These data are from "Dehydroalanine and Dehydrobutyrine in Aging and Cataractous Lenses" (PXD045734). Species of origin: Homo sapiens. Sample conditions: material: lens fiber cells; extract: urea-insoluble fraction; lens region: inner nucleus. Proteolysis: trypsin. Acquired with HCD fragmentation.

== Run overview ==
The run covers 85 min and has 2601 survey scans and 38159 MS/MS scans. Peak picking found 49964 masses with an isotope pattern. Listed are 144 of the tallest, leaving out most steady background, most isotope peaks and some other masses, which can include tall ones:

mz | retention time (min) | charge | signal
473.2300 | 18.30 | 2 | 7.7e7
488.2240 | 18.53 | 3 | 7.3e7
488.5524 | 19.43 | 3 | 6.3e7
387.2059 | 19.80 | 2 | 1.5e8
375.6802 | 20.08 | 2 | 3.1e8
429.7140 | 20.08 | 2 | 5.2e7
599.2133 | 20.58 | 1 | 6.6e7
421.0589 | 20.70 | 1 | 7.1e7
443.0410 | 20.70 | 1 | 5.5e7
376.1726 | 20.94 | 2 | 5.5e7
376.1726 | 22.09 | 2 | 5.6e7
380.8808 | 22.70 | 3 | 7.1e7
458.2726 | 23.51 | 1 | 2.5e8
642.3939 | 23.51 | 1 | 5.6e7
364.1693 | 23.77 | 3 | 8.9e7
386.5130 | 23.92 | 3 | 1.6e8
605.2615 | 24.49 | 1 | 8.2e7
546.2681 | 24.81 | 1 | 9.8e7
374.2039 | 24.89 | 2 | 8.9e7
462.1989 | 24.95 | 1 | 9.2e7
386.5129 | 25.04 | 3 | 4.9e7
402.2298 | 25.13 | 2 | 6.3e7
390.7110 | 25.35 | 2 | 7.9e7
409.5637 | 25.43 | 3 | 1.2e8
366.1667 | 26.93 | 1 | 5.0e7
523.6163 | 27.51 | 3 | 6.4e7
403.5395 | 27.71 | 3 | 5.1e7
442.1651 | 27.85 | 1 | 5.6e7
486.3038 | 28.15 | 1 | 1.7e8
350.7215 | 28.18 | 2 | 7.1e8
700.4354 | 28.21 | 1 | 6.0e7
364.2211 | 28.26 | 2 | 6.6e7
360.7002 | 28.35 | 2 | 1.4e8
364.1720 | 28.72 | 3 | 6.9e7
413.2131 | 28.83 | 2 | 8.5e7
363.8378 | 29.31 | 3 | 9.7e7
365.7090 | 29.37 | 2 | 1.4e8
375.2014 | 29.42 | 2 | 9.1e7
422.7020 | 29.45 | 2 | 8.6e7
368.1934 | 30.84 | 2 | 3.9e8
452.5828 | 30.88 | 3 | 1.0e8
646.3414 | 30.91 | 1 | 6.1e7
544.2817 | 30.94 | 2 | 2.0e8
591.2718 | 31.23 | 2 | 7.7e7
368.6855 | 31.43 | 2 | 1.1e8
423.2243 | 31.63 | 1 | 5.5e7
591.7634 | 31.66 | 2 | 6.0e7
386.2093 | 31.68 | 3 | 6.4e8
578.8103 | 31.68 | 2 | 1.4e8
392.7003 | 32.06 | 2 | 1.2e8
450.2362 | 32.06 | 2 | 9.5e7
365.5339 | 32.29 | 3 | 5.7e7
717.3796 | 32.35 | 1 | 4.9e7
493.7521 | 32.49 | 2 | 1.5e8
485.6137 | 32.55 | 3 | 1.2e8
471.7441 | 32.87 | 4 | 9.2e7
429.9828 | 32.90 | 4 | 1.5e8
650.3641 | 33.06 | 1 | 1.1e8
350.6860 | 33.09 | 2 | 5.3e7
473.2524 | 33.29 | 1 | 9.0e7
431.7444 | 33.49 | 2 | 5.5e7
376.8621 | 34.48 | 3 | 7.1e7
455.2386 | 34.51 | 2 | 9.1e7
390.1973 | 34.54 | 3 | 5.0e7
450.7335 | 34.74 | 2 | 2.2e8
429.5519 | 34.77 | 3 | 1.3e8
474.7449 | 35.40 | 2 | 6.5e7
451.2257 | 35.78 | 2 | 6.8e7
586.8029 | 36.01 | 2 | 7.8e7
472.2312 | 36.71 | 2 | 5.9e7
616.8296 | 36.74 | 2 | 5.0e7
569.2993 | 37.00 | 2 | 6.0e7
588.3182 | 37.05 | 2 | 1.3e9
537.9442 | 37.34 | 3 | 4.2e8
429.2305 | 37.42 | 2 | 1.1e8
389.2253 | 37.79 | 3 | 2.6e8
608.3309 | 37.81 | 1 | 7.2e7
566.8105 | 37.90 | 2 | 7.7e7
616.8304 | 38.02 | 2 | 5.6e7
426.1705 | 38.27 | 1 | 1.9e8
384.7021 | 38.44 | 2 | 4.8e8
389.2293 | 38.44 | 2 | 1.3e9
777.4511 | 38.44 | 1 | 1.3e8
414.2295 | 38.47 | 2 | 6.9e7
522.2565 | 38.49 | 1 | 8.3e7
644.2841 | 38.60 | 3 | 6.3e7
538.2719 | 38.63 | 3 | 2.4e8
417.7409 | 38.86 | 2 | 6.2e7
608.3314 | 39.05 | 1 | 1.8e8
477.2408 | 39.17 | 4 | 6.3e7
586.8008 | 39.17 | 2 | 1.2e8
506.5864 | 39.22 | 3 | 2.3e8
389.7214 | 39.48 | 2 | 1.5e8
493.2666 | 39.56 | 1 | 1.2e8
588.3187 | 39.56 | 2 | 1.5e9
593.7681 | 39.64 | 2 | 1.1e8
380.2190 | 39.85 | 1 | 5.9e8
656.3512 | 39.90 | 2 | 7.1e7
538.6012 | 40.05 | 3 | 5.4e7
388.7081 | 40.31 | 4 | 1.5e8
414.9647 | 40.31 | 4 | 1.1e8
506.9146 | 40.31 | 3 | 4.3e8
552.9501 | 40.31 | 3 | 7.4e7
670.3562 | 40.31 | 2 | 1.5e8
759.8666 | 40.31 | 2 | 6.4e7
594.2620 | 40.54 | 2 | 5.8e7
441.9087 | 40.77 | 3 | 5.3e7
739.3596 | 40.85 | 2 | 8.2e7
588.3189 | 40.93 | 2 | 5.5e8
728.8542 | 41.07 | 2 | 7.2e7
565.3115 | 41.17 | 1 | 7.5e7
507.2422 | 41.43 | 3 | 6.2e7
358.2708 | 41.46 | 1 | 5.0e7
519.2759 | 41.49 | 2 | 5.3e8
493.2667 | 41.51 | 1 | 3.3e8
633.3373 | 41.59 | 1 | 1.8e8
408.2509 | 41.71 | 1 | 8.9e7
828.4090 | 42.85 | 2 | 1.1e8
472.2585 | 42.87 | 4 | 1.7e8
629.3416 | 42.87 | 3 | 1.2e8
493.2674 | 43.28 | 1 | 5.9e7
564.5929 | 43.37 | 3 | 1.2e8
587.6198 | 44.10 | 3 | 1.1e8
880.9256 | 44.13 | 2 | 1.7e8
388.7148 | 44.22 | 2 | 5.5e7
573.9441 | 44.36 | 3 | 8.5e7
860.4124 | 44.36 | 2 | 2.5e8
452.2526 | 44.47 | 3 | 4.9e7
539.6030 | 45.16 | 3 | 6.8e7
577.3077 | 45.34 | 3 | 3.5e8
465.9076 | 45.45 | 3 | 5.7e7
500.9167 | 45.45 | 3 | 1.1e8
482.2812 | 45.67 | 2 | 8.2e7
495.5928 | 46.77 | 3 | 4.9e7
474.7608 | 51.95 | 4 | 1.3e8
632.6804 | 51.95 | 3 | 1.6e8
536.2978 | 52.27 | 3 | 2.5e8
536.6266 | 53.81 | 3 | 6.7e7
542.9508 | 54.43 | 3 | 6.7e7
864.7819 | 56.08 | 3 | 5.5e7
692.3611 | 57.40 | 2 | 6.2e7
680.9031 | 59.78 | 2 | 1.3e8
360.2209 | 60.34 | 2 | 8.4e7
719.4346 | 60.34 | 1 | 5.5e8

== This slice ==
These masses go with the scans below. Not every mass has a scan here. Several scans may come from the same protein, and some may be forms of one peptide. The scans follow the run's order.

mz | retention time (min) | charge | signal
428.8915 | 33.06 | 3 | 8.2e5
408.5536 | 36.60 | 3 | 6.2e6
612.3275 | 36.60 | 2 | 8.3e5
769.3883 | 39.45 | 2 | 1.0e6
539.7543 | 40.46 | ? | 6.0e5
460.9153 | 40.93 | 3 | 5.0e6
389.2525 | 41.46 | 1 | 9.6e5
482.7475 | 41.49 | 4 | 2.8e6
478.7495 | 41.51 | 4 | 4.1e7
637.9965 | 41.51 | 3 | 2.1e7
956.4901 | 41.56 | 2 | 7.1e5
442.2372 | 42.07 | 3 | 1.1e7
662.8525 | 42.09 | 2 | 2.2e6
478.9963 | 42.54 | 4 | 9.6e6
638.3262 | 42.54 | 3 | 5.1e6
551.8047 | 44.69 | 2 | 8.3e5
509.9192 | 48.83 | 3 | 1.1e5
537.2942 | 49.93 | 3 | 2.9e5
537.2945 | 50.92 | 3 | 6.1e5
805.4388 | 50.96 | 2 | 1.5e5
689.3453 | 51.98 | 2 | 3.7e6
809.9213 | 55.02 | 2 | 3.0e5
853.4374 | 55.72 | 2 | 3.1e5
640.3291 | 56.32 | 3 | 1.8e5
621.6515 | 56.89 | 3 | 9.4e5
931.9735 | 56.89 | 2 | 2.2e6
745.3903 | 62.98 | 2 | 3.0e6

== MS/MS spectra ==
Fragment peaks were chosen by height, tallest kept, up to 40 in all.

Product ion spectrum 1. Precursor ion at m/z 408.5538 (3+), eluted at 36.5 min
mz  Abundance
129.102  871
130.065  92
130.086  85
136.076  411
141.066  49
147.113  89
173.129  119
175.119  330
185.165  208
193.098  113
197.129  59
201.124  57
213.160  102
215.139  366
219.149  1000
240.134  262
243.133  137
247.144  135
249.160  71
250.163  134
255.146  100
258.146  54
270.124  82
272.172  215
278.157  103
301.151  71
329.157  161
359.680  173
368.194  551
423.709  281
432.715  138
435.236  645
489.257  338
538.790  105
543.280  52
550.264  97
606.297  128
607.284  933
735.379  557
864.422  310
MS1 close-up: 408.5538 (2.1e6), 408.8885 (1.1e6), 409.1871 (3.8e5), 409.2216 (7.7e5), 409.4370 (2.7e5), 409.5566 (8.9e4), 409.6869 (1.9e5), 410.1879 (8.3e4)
Ranked matches: {"FVLEKGDYPR": "99%"}
Identified fragments:
175.119  y1 +R
272.172  y2 +P
435.236  y3 +Y
550.264  y4 +D
607.284  y5 +G
735.379  y6 +K
368.194  y6^2
864.422  y7 +E
432.715  y7^2
489.257  y8^2 +L
538.790  y9^2 +V
247.144  b2 +FV
255.146  y2-NH3
359.680  y6-NH3^2
423.709  y7-H2O^2
219.149  a2
185.165  internal VL-CO
213.160  internal VL
215.139  internal LE-CO
240.134  internal EK-H2O
243.133  internal LE
258.146  internal EK
301.151  internal KGD
136.076  Imm-Y

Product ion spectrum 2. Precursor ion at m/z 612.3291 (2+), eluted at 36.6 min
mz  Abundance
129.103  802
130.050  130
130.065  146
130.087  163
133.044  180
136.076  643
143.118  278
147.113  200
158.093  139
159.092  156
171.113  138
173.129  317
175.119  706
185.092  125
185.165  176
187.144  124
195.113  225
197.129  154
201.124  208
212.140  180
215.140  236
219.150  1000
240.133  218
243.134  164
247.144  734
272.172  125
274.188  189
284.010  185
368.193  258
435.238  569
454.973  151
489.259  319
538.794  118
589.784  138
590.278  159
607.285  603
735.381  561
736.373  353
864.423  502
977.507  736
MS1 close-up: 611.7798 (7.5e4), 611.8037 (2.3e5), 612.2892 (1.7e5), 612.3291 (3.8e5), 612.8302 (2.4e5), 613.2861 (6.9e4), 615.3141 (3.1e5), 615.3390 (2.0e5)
Same neutral mass as scan 1, in a different charge state and at about the same time. Shared peaks include that scan's y2, y3, y5, y6, y6^2, y7, y8^2 and y9^2.
Ranked matches: {"FVLEKGDYPR": "99%"}
Identified fragments:
175.119  y1 +R
272.172  y2 +P
435.238  y3 +Y
607.285  y5 +GD
735.381  y6 +K
368.193  y6^2
864.423  y7 +E
977.507  y8 +L
489.259  y8^2
538.794  y9^2 +V
247.144  b2 +FV
158.093  y1-NH3
219.150  a2
215.140  internal LE-CO
243.134  internal LE
136.076  Imm-Y

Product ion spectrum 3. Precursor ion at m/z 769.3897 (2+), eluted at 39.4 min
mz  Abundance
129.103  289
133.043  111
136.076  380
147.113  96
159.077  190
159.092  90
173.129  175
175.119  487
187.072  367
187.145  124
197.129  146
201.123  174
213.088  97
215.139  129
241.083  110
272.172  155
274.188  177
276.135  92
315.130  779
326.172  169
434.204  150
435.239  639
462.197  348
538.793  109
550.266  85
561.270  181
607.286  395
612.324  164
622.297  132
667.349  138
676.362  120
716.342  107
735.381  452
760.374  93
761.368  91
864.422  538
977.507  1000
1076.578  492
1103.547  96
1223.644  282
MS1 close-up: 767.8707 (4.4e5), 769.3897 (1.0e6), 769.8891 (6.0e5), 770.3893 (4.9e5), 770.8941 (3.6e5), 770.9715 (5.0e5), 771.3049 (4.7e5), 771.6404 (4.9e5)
Relative to scan 2, this peptide measures about 314.12 Da heavier. Shared peaks include scan 2's y1, y2, y3, y5, y6, y7, y8 and y9^2. Moved by the same mass: scan 2's b2 to 561.270 (b5 here).
Ranked matches: {"GEQFVLEKGDYPR": "99%"}
Identified fragments:
175.119  y1 +R
272.172  y2 +P
435.239  y3 +Y
550.266  y4 +D
607.286  y5 +G
735.381  y6 +K
864.422  y7 +E
977.507  y8 +L
1076.578  y9 +V
538.793  y9^2
1223.644  y10 +F
612.324  y10^2
676.362  y11^2 +Q
187.072  b2 +GE
315.130  b3 +Q
462.197  b4 +F
561.270  b5 +V
1103.547  b10
667.349  y11-H2O^2
159.077  a2
434.204  a4
760.374  p-H2O^2
276.135  internal QF
136.076  Imm-Y

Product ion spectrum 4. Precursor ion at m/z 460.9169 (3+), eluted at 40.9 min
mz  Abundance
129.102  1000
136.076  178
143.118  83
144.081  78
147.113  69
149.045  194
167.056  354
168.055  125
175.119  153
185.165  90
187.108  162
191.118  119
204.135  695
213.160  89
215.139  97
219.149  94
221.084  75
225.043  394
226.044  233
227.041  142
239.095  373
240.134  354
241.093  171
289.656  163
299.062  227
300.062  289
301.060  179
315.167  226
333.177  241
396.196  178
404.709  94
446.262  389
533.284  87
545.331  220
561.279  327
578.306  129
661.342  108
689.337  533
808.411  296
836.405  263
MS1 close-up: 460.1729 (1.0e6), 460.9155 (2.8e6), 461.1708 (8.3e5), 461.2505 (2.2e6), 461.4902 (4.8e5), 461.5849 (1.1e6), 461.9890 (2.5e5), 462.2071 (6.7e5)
Ranked matches: {"AFRGEQFVLE(cam)K": "45%", "AFRGEQFVLEK(cam)": "30%"}
The peaks do not settle the modification site.
Identified fragments under the best match:
147.113  y1 +K
333.177  y2 +E(cam)
446.262  y3 +L
545.331  y4 +V
561.279  b5
689.337  b6 +Q
836.405  b7 +F
129.102  y1-H2O
315.167  y2-H2O
191.118  a2
533.284  a5
661.342  a6
808.411  a7

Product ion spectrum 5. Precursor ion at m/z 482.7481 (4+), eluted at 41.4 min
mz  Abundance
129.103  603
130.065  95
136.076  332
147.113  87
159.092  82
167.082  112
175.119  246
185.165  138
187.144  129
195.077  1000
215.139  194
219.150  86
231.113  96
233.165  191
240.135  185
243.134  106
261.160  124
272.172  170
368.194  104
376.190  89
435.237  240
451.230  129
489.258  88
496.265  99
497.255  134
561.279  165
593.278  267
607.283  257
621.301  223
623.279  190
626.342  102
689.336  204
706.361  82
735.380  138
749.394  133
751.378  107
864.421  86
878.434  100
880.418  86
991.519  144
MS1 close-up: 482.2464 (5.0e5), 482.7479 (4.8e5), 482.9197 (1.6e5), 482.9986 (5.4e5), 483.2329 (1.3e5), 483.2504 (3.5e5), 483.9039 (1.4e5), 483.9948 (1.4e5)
Ranked matches: no peptide assigned

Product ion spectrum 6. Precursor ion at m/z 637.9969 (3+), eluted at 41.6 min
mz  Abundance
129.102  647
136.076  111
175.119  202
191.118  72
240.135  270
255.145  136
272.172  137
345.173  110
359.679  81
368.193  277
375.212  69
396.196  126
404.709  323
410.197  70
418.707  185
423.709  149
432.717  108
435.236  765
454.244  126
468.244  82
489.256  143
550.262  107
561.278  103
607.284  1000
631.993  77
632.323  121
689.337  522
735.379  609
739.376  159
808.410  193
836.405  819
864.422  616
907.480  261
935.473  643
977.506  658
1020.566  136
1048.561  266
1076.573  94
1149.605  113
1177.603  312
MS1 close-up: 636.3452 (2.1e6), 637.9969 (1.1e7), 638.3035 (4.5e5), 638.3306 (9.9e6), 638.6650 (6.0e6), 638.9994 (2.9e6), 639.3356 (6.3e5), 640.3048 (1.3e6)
Against scan 3, this peptide measures about 374.20 Da heavier. The peaks in common include that scan's y2, y3, y4, y5, y6, y7, y8 and y9. Moved by the same mass: that scan's b2 to 561.278 (b5 here), b3 to 689.337 (b6 here), b4 to 836.405 (b7 here), b5 to 935.473 (b8 here).
Ranked matches: {"AFRGEQFVLEKGDYPR": "99%"}
Identified fragments:
175.119  y1 +R
272.172  y2 +P
435.236  y3 +Y
550.262  y4 +D
607.284  y5 +G
735.379  y6 +K
368.193  y6^2
864.422  y7 +E
432.717  y7^2
977.506  y8 +L
489.256  y8^2
1076.573  y9 +V
375.212  b3 +AFR
561.278  b5 +GE
689.337  b6 +Q
345.173  b6^2
836.405  b7 +F
418.707  b7^2
935.473  b8 +V
468.244  b8^2
1048.561  b9 +L
1177.603  b10 +E
739.376  b13^2 +KGD
255.145  y2-NH3
359.679  y6-NH3^2
423.709  y7-H2O^2
410.197  b7-NH3^2
191.118  a2
808.410  a7
907.480  a8
1020.566  a9
1149.605  a10
631.993  p-H2O^3
632.323  p-NH3^3
136.076  Imm-Y

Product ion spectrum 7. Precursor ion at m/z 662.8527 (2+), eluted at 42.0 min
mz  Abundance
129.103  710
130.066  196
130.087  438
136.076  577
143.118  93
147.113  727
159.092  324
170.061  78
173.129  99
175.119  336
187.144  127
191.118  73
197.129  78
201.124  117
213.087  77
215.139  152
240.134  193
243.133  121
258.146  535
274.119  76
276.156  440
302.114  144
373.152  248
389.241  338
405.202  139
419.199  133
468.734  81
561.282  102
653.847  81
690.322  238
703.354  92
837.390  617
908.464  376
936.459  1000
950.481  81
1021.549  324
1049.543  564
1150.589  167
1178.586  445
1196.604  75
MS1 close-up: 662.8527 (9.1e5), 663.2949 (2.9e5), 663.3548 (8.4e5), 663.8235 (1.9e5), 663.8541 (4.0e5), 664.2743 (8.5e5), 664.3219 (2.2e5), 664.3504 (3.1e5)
Ranked matches: {"AFRGEQ(deam)FVLEK": "98%"}
Identified fragments:
147.113  y1 +K
276.156  y2 +E
389.241  y3 +L
950.481  y8
561.282  b5
690.322  b6 +Q(deam)
837.390  b7 +F
419.199  b7^2
936.459  b8 +V
468.734  b8^2
1049.543  b9 +L
1178.586  b10 +E
129.103  y1-H2O
130.087  y1-NH3
258.146  y2-H2O
191.118  a2
908.464  a8
1021.549  a9
1150.589  a10
653.847  p-H2O^2
215.139  internal LE-CO
243.133  internal LE

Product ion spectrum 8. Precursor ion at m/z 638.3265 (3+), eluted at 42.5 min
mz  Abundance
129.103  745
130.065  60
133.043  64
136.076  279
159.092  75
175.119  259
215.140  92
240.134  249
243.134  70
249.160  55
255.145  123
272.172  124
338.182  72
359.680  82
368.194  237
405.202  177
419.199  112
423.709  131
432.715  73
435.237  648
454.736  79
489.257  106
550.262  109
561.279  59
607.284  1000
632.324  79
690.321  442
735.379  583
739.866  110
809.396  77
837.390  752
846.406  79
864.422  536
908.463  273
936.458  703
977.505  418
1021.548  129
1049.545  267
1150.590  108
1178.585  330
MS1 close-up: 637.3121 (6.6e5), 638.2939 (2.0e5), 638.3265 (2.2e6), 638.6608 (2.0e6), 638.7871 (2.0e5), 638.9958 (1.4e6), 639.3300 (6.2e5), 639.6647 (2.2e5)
Against scan 6, the neutral mass is about 0.99 Da heavier. Shared peaks include that scan's y4, y5, y6, y6^2, y7, y7^2, y8 and y8^2. Shifted by that mass, divided by the ion's charge: that scan's b6 to 690.321, b7 to 837.390, b7^2 to 419.199, b8 to 936.458, b9 to 1049.545.
Ranked matches: {"AFRGEQ(deam)FVLEKGDYPR": "98%"}
Identified fragments:
175.119  y1 +R
272.172  y2 +P
435.237  y3 +Y
550.262  y4 +D
607.284  y5 +G
735.379  y6 +K
368.194  y6^2
864.422  y7 +E
432.715  y7^2
977.505  y8 +L
489.257  y8^2
561.279  b5
690.321  b6 +Q(deam)
837.390  b7 +F
419.199  b7^2
936.458  b8 +V
1049.545  b9 +L
1178.585  b10 +E
739.866  b13^2 +KGD
255.145  y2-NH3
359.680  y6-NH3^2
846.406  y7-H2O
423.709  y7-H2O^2
809.396  a7
908.463  a8
1021.548  a9
1150.590  a10
632.324  p-H2O^3
215.140  internal LE-CO
243.134  internal LE
136.076  Imm-Y

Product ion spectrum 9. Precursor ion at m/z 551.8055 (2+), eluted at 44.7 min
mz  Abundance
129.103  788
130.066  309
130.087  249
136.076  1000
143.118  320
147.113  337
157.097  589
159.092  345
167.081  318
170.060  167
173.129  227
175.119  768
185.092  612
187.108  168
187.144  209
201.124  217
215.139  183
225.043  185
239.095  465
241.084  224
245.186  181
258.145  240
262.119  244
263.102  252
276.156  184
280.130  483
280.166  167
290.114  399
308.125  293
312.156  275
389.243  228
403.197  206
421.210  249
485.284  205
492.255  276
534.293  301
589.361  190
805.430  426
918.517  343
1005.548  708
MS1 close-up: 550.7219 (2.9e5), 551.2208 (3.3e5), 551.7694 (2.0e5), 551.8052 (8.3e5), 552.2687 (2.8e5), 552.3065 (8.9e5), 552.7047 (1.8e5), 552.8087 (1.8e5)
Ranked matches: {"PSLTDSLLEK": "99%"}
Identified fragments:
147.113  y1 +K
276.156  y2 +E
389.243  y3 +L
589.361  y5 +SL
805.430  y7 +TD
918.517  y8 +L
1005.548  y9 +S
185.092  b2 +PS
129.103  y1-H2O
130.087  y1-NH3
258.145  y2-H2O
167.081  b2-H2O
280.166  b3-H2O
157.097  a2

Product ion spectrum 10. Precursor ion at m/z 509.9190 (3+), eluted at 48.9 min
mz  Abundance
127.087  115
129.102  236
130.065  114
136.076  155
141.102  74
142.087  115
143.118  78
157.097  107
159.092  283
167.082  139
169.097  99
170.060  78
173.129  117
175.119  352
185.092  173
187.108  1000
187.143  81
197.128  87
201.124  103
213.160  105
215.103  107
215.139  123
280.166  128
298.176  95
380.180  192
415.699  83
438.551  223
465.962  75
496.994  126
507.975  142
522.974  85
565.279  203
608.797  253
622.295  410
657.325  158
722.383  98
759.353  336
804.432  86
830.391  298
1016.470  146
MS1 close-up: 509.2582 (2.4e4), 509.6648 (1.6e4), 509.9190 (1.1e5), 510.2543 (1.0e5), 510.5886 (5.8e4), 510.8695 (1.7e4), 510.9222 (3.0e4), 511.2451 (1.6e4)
Ranked matches: {"DVPSLWAHGFQDR": "99%"}
Identified fragments:
175.119  y1 +R
565.279  y4 +FQD
622.295  y5 +G
759.353  y6 +H
380.180  y6^2
830.391  y7 +A
415.699  y7^2
1016.470  y8 +W
608.797  y10^2 +SL
657.325  y11^2 +P
438.551  y11^3
215.103  b2 +DV
187.108  a2
157.097  internal PS-CO
167.082  internal PS-H2O
173.129  internal SL-CO
185.092  internal PS
197.128  internal VP
201.124  internal SL
280.166  internal PSL-H2O
298.176  internal PSL
159.092  Imm-W

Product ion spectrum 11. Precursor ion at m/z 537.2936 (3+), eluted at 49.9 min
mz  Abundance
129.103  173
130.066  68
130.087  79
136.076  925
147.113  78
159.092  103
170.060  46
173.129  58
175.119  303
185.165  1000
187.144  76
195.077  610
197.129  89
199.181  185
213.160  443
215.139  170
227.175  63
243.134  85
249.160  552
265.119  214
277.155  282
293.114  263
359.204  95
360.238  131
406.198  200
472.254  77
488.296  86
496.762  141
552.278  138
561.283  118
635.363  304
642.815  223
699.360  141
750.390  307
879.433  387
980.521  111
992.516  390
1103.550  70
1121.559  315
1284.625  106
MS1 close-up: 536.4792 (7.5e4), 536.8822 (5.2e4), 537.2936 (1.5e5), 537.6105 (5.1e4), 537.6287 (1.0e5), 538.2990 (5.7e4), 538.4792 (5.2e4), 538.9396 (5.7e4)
Ranked matches: {"VILYELEN(deam)FQGKR": "99%"}
Identified fragments:
175.119  y1 +R
360.238  y3 +GK
488.296  y4 +Q
635.363  y5 +F
750.390  y6 +N(deam)
879.433  y7 +E
992.516  y8 +L
496.762  y8^2
1121.559  y9 +E
561.283  y9^2
1284.625  y10 +Y
642.815  y10^2
699.360  y11^2 +L
213.160  b2 +VI
1103.550  y9-H2O
552.278  y9-H2O^2
185.165  a2
199.181  internal IL-CO
215.139  internal EL-CO
227.175  internal IL
243.134  internal EL
249.160  internal LY-CO
265.119  internal YE-CO
277.155  internal LY
293.114  internal YE
406.198  internal LYE
136.076  Imm-Y

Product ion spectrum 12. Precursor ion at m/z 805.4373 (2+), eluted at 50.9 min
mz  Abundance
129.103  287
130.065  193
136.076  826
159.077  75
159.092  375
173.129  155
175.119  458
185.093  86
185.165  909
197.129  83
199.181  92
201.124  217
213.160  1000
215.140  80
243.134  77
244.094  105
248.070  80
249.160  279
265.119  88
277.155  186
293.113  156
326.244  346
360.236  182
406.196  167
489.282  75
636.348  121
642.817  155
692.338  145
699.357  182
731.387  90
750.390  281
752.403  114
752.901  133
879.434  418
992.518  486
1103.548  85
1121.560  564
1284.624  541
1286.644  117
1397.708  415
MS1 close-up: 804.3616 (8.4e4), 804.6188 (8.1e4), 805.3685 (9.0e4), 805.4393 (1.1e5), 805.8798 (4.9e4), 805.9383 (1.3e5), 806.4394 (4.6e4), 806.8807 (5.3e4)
The same neutral mass as scan 11, at another charge. A modification may sit on another residue here, which would move the fragments between the two sites. Recurring here: scan 11's y3, y6, y7, y8, y9, y10, y10^2 and y11^2.
Ranked matches: {"VILYELENFQ(deam)GKR": "99%"}
Identified fragments:
175.119  y1 +R
360.236  y3 +GK
489.282  y4 +Q(deam)
636.348  y5 +F
750.390  y6 +N
879.434  y7 +E
992.518  y8 +L
1121.560  y9 +E
1284.624  y10 +Y
642.817  y10^2
1397.708  y11 +L
699.357  y11^2
213.160  b2 +VI
326.244  b3 +L
1103.548  y9-H2O
185.165  a2
215.140  internal EL-CO
243.134  internal EL
244.094  internal EN
249.160  internal LY-CO
265.119  internal YE-CO
277.155  internal LY
293.113  internal YE
406.196  internal LYE
136.076  Imm-Y

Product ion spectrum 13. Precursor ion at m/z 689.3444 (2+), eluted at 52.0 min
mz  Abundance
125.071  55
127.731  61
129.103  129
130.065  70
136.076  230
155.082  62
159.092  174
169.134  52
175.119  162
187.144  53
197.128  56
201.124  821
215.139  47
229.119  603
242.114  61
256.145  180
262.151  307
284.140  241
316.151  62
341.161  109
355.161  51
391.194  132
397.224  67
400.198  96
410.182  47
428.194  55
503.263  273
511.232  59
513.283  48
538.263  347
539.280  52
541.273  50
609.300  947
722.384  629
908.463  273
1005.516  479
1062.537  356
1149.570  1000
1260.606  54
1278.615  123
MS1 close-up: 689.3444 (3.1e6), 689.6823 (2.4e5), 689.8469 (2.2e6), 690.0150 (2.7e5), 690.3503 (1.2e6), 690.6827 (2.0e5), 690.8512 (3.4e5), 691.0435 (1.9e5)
Ranked matches: {"VESGPWLAFESR": "99%"}
Identified fragments:
175.119  y1 +R
262.151  y2 +S
391.194  y3 +E
538.263  y4 +F
609.300  y5 +A
722.384  y6 +L
908.463  y7 +W
1005.516  y8 +P
503.263  y8^2
1062.537  y9 +G
1149.570  y10 +S
1278.615  y11 +E
229.119  b2 +VE
316.151  b3 +S
1260.606  y11-H2O
355.161  b4-H2O
201.124  a2
155.082  internal GP
242.114  internal SGP
256.145  internal PW-CO
284.140  internal PW
341.161  internal GPW
397.224  internal PWL
428.194  internal SGPW
159.092  Imm-W

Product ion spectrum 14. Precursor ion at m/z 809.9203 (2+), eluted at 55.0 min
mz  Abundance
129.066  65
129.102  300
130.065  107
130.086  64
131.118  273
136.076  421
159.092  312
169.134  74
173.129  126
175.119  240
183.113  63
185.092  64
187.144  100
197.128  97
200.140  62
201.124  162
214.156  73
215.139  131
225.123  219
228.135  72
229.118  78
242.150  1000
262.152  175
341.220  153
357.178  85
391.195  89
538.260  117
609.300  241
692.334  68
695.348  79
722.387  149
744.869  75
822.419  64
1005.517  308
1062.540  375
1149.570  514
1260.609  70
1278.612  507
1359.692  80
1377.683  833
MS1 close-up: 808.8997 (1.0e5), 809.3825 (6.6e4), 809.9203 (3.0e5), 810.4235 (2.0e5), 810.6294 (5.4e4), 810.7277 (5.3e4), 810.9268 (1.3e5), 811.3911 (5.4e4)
Compared with scan 13, the neutral mass is about 241.15 Da heavier. Shared peaks include that scan's y3, y4, y5, y6, y8, y9, y10 and y11.
Ranked matches: {"IQVESGPWLAFESR": "99%"}
Identified fragments:
175.119  y1 +R
262.152  y2 +S
391.195  y3 +E
538.260  y4 +F
609.300  y5 +A
722.387  y6 +L
1005.517  y8 +PW
1062.540  y9 +G
1149.570  y10 +S
1278.612  y11 +E
1377.683  y12 +V
242.150  b2 +IQ
341.220  b3 +V
1260.609  y11-H2O
225.123  b2-NH3
214.156  a2
200.140  internal QV-CO
201.124  internal VE-CO
228.135  internal QV
229.118  internal VE
357.178  internal QVE
159.092  Imm-W

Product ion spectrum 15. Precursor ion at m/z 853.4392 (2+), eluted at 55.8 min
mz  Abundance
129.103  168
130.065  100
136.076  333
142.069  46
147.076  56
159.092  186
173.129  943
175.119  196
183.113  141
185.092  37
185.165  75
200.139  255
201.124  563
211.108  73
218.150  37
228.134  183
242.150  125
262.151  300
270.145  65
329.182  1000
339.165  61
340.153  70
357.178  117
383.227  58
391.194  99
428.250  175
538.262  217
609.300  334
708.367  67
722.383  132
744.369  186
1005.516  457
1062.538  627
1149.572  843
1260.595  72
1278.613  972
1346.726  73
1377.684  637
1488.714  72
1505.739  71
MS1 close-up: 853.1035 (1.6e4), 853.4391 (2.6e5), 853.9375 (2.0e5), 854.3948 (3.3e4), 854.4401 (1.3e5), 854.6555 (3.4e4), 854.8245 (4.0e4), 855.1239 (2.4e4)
Against scan 14, the neutral mass is about 87.04 Da heavier. The peaks in common include that scan's y4, y5, y6, y8, y9, y10, y11 and y12. Moved by the same mass: scan 14's b2 to 329.182 (b3 here), b3 to 428.250 (b4 here).
Ranked matches: {"SIQVESGPWLAFESR": "99%"}
Identified fragments:
175.119  y1 +R
262.151  y2 +S
391.194  y3 +E
538.262  y4 +F
609.300  y5 +A
722.383  y6 +L
1005.516  y8 +PW
1062.538  y9 +G
1149.572  y10 +S
1278.613  y11 +E
1377.684  y12 +V
1505.739  y13 +Q
201.124  b2 +SI
329.182  b3 +Q
428.250  b4 +V
1260.595  y11-H2O
1488.714  y13-NH3
744.369  y13-H2O^2
183.113  b2-H2O
173.129  a2
200.139  internal QV-CO
228.134  internal QV
242.150  internal IQ
339.165  internal QVE-H2O
357.178  internal QVE
159.092  Imm-W

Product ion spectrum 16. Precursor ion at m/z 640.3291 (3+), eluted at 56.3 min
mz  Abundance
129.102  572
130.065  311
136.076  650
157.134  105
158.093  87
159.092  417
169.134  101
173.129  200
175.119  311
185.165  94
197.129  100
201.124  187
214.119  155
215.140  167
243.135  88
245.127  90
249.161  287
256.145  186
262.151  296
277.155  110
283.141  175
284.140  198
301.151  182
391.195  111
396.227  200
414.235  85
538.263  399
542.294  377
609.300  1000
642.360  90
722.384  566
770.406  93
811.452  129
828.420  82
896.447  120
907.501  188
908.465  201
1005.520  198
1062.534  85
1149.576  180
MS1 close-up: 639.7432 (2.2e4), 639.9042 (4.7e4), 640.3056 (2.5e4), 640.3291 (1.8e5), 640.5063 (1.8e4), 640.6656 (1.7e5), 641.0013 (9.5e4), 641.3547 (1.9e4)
Against scan 15, this peptide measures about 213.10 Da heavier. The peaks in common include scan 15's y2, y3, y4, y5, y6, y8, y9 and y10. Shifted by that mass: that scan's b2 to 414.235 (b4 here), b3 to 542.294 (b5 here).
Ranked matches: {"(cam)-VGSIQVESGPWLAFESR": "75%"}
Identified fragments:
175.119  y1 +R
262.151  y2 +S
391.195  y3 +E
538.263  y4 +F
609.300  y5 +A
722.384  y6 +L
908.465  y7 +W
1005.520  y8 +P
1062.534  y9 +G
1149.576  y10 +S
214.119  b2 +(cam)-VG
301.151  b3 +S
414.235  b4 +I
542.294  b5 +Q
770.406  b7 +VE
158.093  y1-NH3
245.127  y2-NH3
283.141  b3-H2O
396.227  b4-H2O
896.447  b9-H2O
129.102  a1
173.129  internal SI-CO
201.124  internal SI
256.145  internal PW-CO
284.140  internal PW
159.092  Imm-W

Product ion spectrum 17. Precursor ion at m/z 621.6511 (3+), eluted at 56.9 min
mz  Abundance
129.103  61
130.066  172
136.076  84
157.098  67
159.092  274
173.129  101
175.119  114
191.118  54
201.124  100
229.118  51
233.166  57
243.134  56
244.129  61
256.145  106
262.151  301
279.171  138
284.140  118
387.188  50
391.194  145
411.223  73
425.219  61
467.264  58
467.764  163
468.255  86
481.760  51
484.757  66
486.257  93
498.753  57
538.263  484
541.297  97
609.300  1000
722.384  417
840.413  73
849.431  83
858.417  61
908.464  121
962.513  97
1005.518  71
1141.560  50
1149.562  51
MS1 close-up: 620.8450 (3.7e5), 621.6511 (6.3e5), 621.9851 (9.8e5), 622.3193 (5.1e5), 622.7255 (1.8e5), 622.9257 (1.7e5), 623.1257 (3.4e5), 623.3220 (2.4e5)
Relative to scan 15, the neutral mass is about 157.07 Da heavier. The peaks in common include that scan's y1, y2, y3, y4, y5, y6, y8 and y10. Moved by the same mass: scan 15's b3 to 486.257 (b5 here).
Ranked matches: {"VGSIQ(deam)VESGPWLAFESR": "95%"}
Identified fragments:
175.119  y1 +R
262.151  y2 +S
391.194  y3 +E
538.263  y4 +F
609.300  y5 +A
722.384  y6 +L
908.464  y7 +W
1005.518  y8 +P
1149.562  y10 +SG
157.098  b2 +VG
244.129  b3 +S
486.257  b5 +IQ(deam)
858.417  b9
1141.560  b11 +PW
840.413  b9-H2O
129.103  a2
173.129  internal SI-CO
201.124  internal SI
229.118  internal Q(deam)V
243.134  internal IQ(deam)
256.145  internal PW-CO
284.140  internal PW
387.188  internal GSIQ(deam)
159.092  Imm-W

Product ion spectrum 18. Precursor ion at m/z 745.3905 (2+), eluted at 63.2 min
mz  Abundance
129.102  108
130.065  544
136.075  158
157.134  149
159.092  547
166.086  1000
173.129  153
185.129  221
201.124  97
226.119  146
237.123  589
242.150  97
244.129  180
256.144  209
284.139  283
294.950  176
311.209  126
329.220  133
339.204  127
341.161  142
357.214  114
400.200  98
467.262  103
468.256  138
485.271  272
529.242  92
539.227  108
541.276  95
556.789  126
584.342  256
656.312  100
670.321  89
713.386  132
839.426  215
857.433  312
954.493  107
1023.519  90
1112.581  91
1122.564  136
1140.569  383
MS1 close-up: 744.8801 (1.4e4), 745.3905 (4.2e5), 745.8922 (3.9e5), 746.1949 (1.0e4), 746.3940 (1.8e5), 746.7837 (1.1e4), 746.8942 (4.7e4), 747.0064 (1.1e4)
Ranked matches: {"VGSIQVESGPWLAF": "99%"}
Identified fragments:
166.086  y1 +F
237.123  y2 +A
244.129  b3 +VGS
357.214  b4 +I
485.271  b5 +Q
584.342  b6 +V
713.386  b7 +E
857.433  b9 +SG
954.493  b10 +P
1140.569  b11 +W
226.119  b3-H2O
339.204  b4-H2O
467.262  b5-H2O
839.426  b9-H2O
1122.564  b11-H2O
129.102  a2
329.220  a4
1112.581  a11
157.134  internal LA-CO
173.129  internal SI-CO
185.129  internal LA
201.124  internal SI
242.150  internal IQ
256.144  internal PW-CO
284.139  internal PW
341.161  internal GPW
159.092  Imm-W

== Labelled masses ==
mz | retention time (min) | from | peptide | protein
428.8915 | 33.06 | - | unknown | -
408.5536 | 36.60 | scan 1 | FVLEKGDYPR | CRYBB3
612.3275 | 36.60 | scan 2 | FVLEKGDYPR | CRYBB3
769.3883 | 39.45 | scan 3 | GEQFVLEKGDYPR | CRYBB3
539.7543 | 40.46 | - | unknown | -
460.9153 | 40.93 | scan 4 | AFRGEQFVLE(cam)K (only a guess) | CRYBB3, if the peptide is right
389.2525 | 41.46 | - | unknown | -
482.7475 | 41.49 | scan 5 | unknown | -
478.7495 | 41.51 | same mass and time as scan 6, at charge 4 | AFRGEQFVLEKGDYPR | CRYBB3
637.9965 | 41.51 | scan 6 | AFRGEQFVLEKGDYPR | CRYBB3
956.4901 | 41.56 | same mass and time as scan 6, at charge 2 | AFRGEQFVLEKGDYPR | CRYBB3
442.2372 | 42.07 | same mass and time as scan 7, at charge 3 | AFRGEQ(deam)FVLEK | CRYBB3
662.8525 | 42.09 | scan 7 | AFRGEQ(deam)FVLEK | CRYBB3
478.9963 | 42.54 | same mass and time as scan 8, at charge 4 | AFRGEQ(deam)FVLEKGDYPR | CRYBB3
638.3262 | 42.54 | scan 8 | AFRGEQ(deam)FVLEKGDYPR | CRYBB3
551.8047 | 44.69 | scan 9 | PSLTDSLLEK | CRYBB3
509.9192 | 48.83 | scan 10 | DVPSLWAHGFQDR | CRYBB3
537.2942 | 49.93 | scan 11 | VILYELEN(deam)FQGKR | CRYBB3
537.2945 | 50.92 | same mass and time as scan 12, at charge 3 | VILYELENFQ(deam)GKR | CRYBB3
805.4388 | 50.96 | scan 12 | VILYELENFQ(deam)GKR | CRYBB3
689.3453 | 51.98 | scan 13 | VESGPWLAFESR | CRYBB3
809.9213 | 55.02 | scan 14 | IQVESGPWLAFESR | CRYBB3
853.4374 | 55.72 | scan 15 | SIQVESGPWLAFESR | CRYBB3
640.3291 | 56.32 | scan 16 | (cam)-VGSIQVESGPWLAFESR (uncertain) | CRYBB3, if the peptide is right
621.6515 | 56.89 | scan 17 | VGSIQ(deam)VESGPWLAFESR | CRYBB3
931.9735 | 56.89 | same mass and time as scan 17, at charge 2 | VGSIQ(deam)VESGPWLAFESR | CRYBB3
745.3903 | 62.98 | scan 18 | VGSIQVESGPWLAF | CRYBB3

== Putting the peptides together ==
- Scans 1, 2, 3, 6, 7, 8, 9, 10, 11, 12, 13, 14, 15, 17 and 18: 12 peptides of Beta-crystallin B3 (CRYBB3, P26998). These scans cover residues 26-38, 46-88 and 135-147 of its 211 residues. Scans 4 and 16 may belong here too.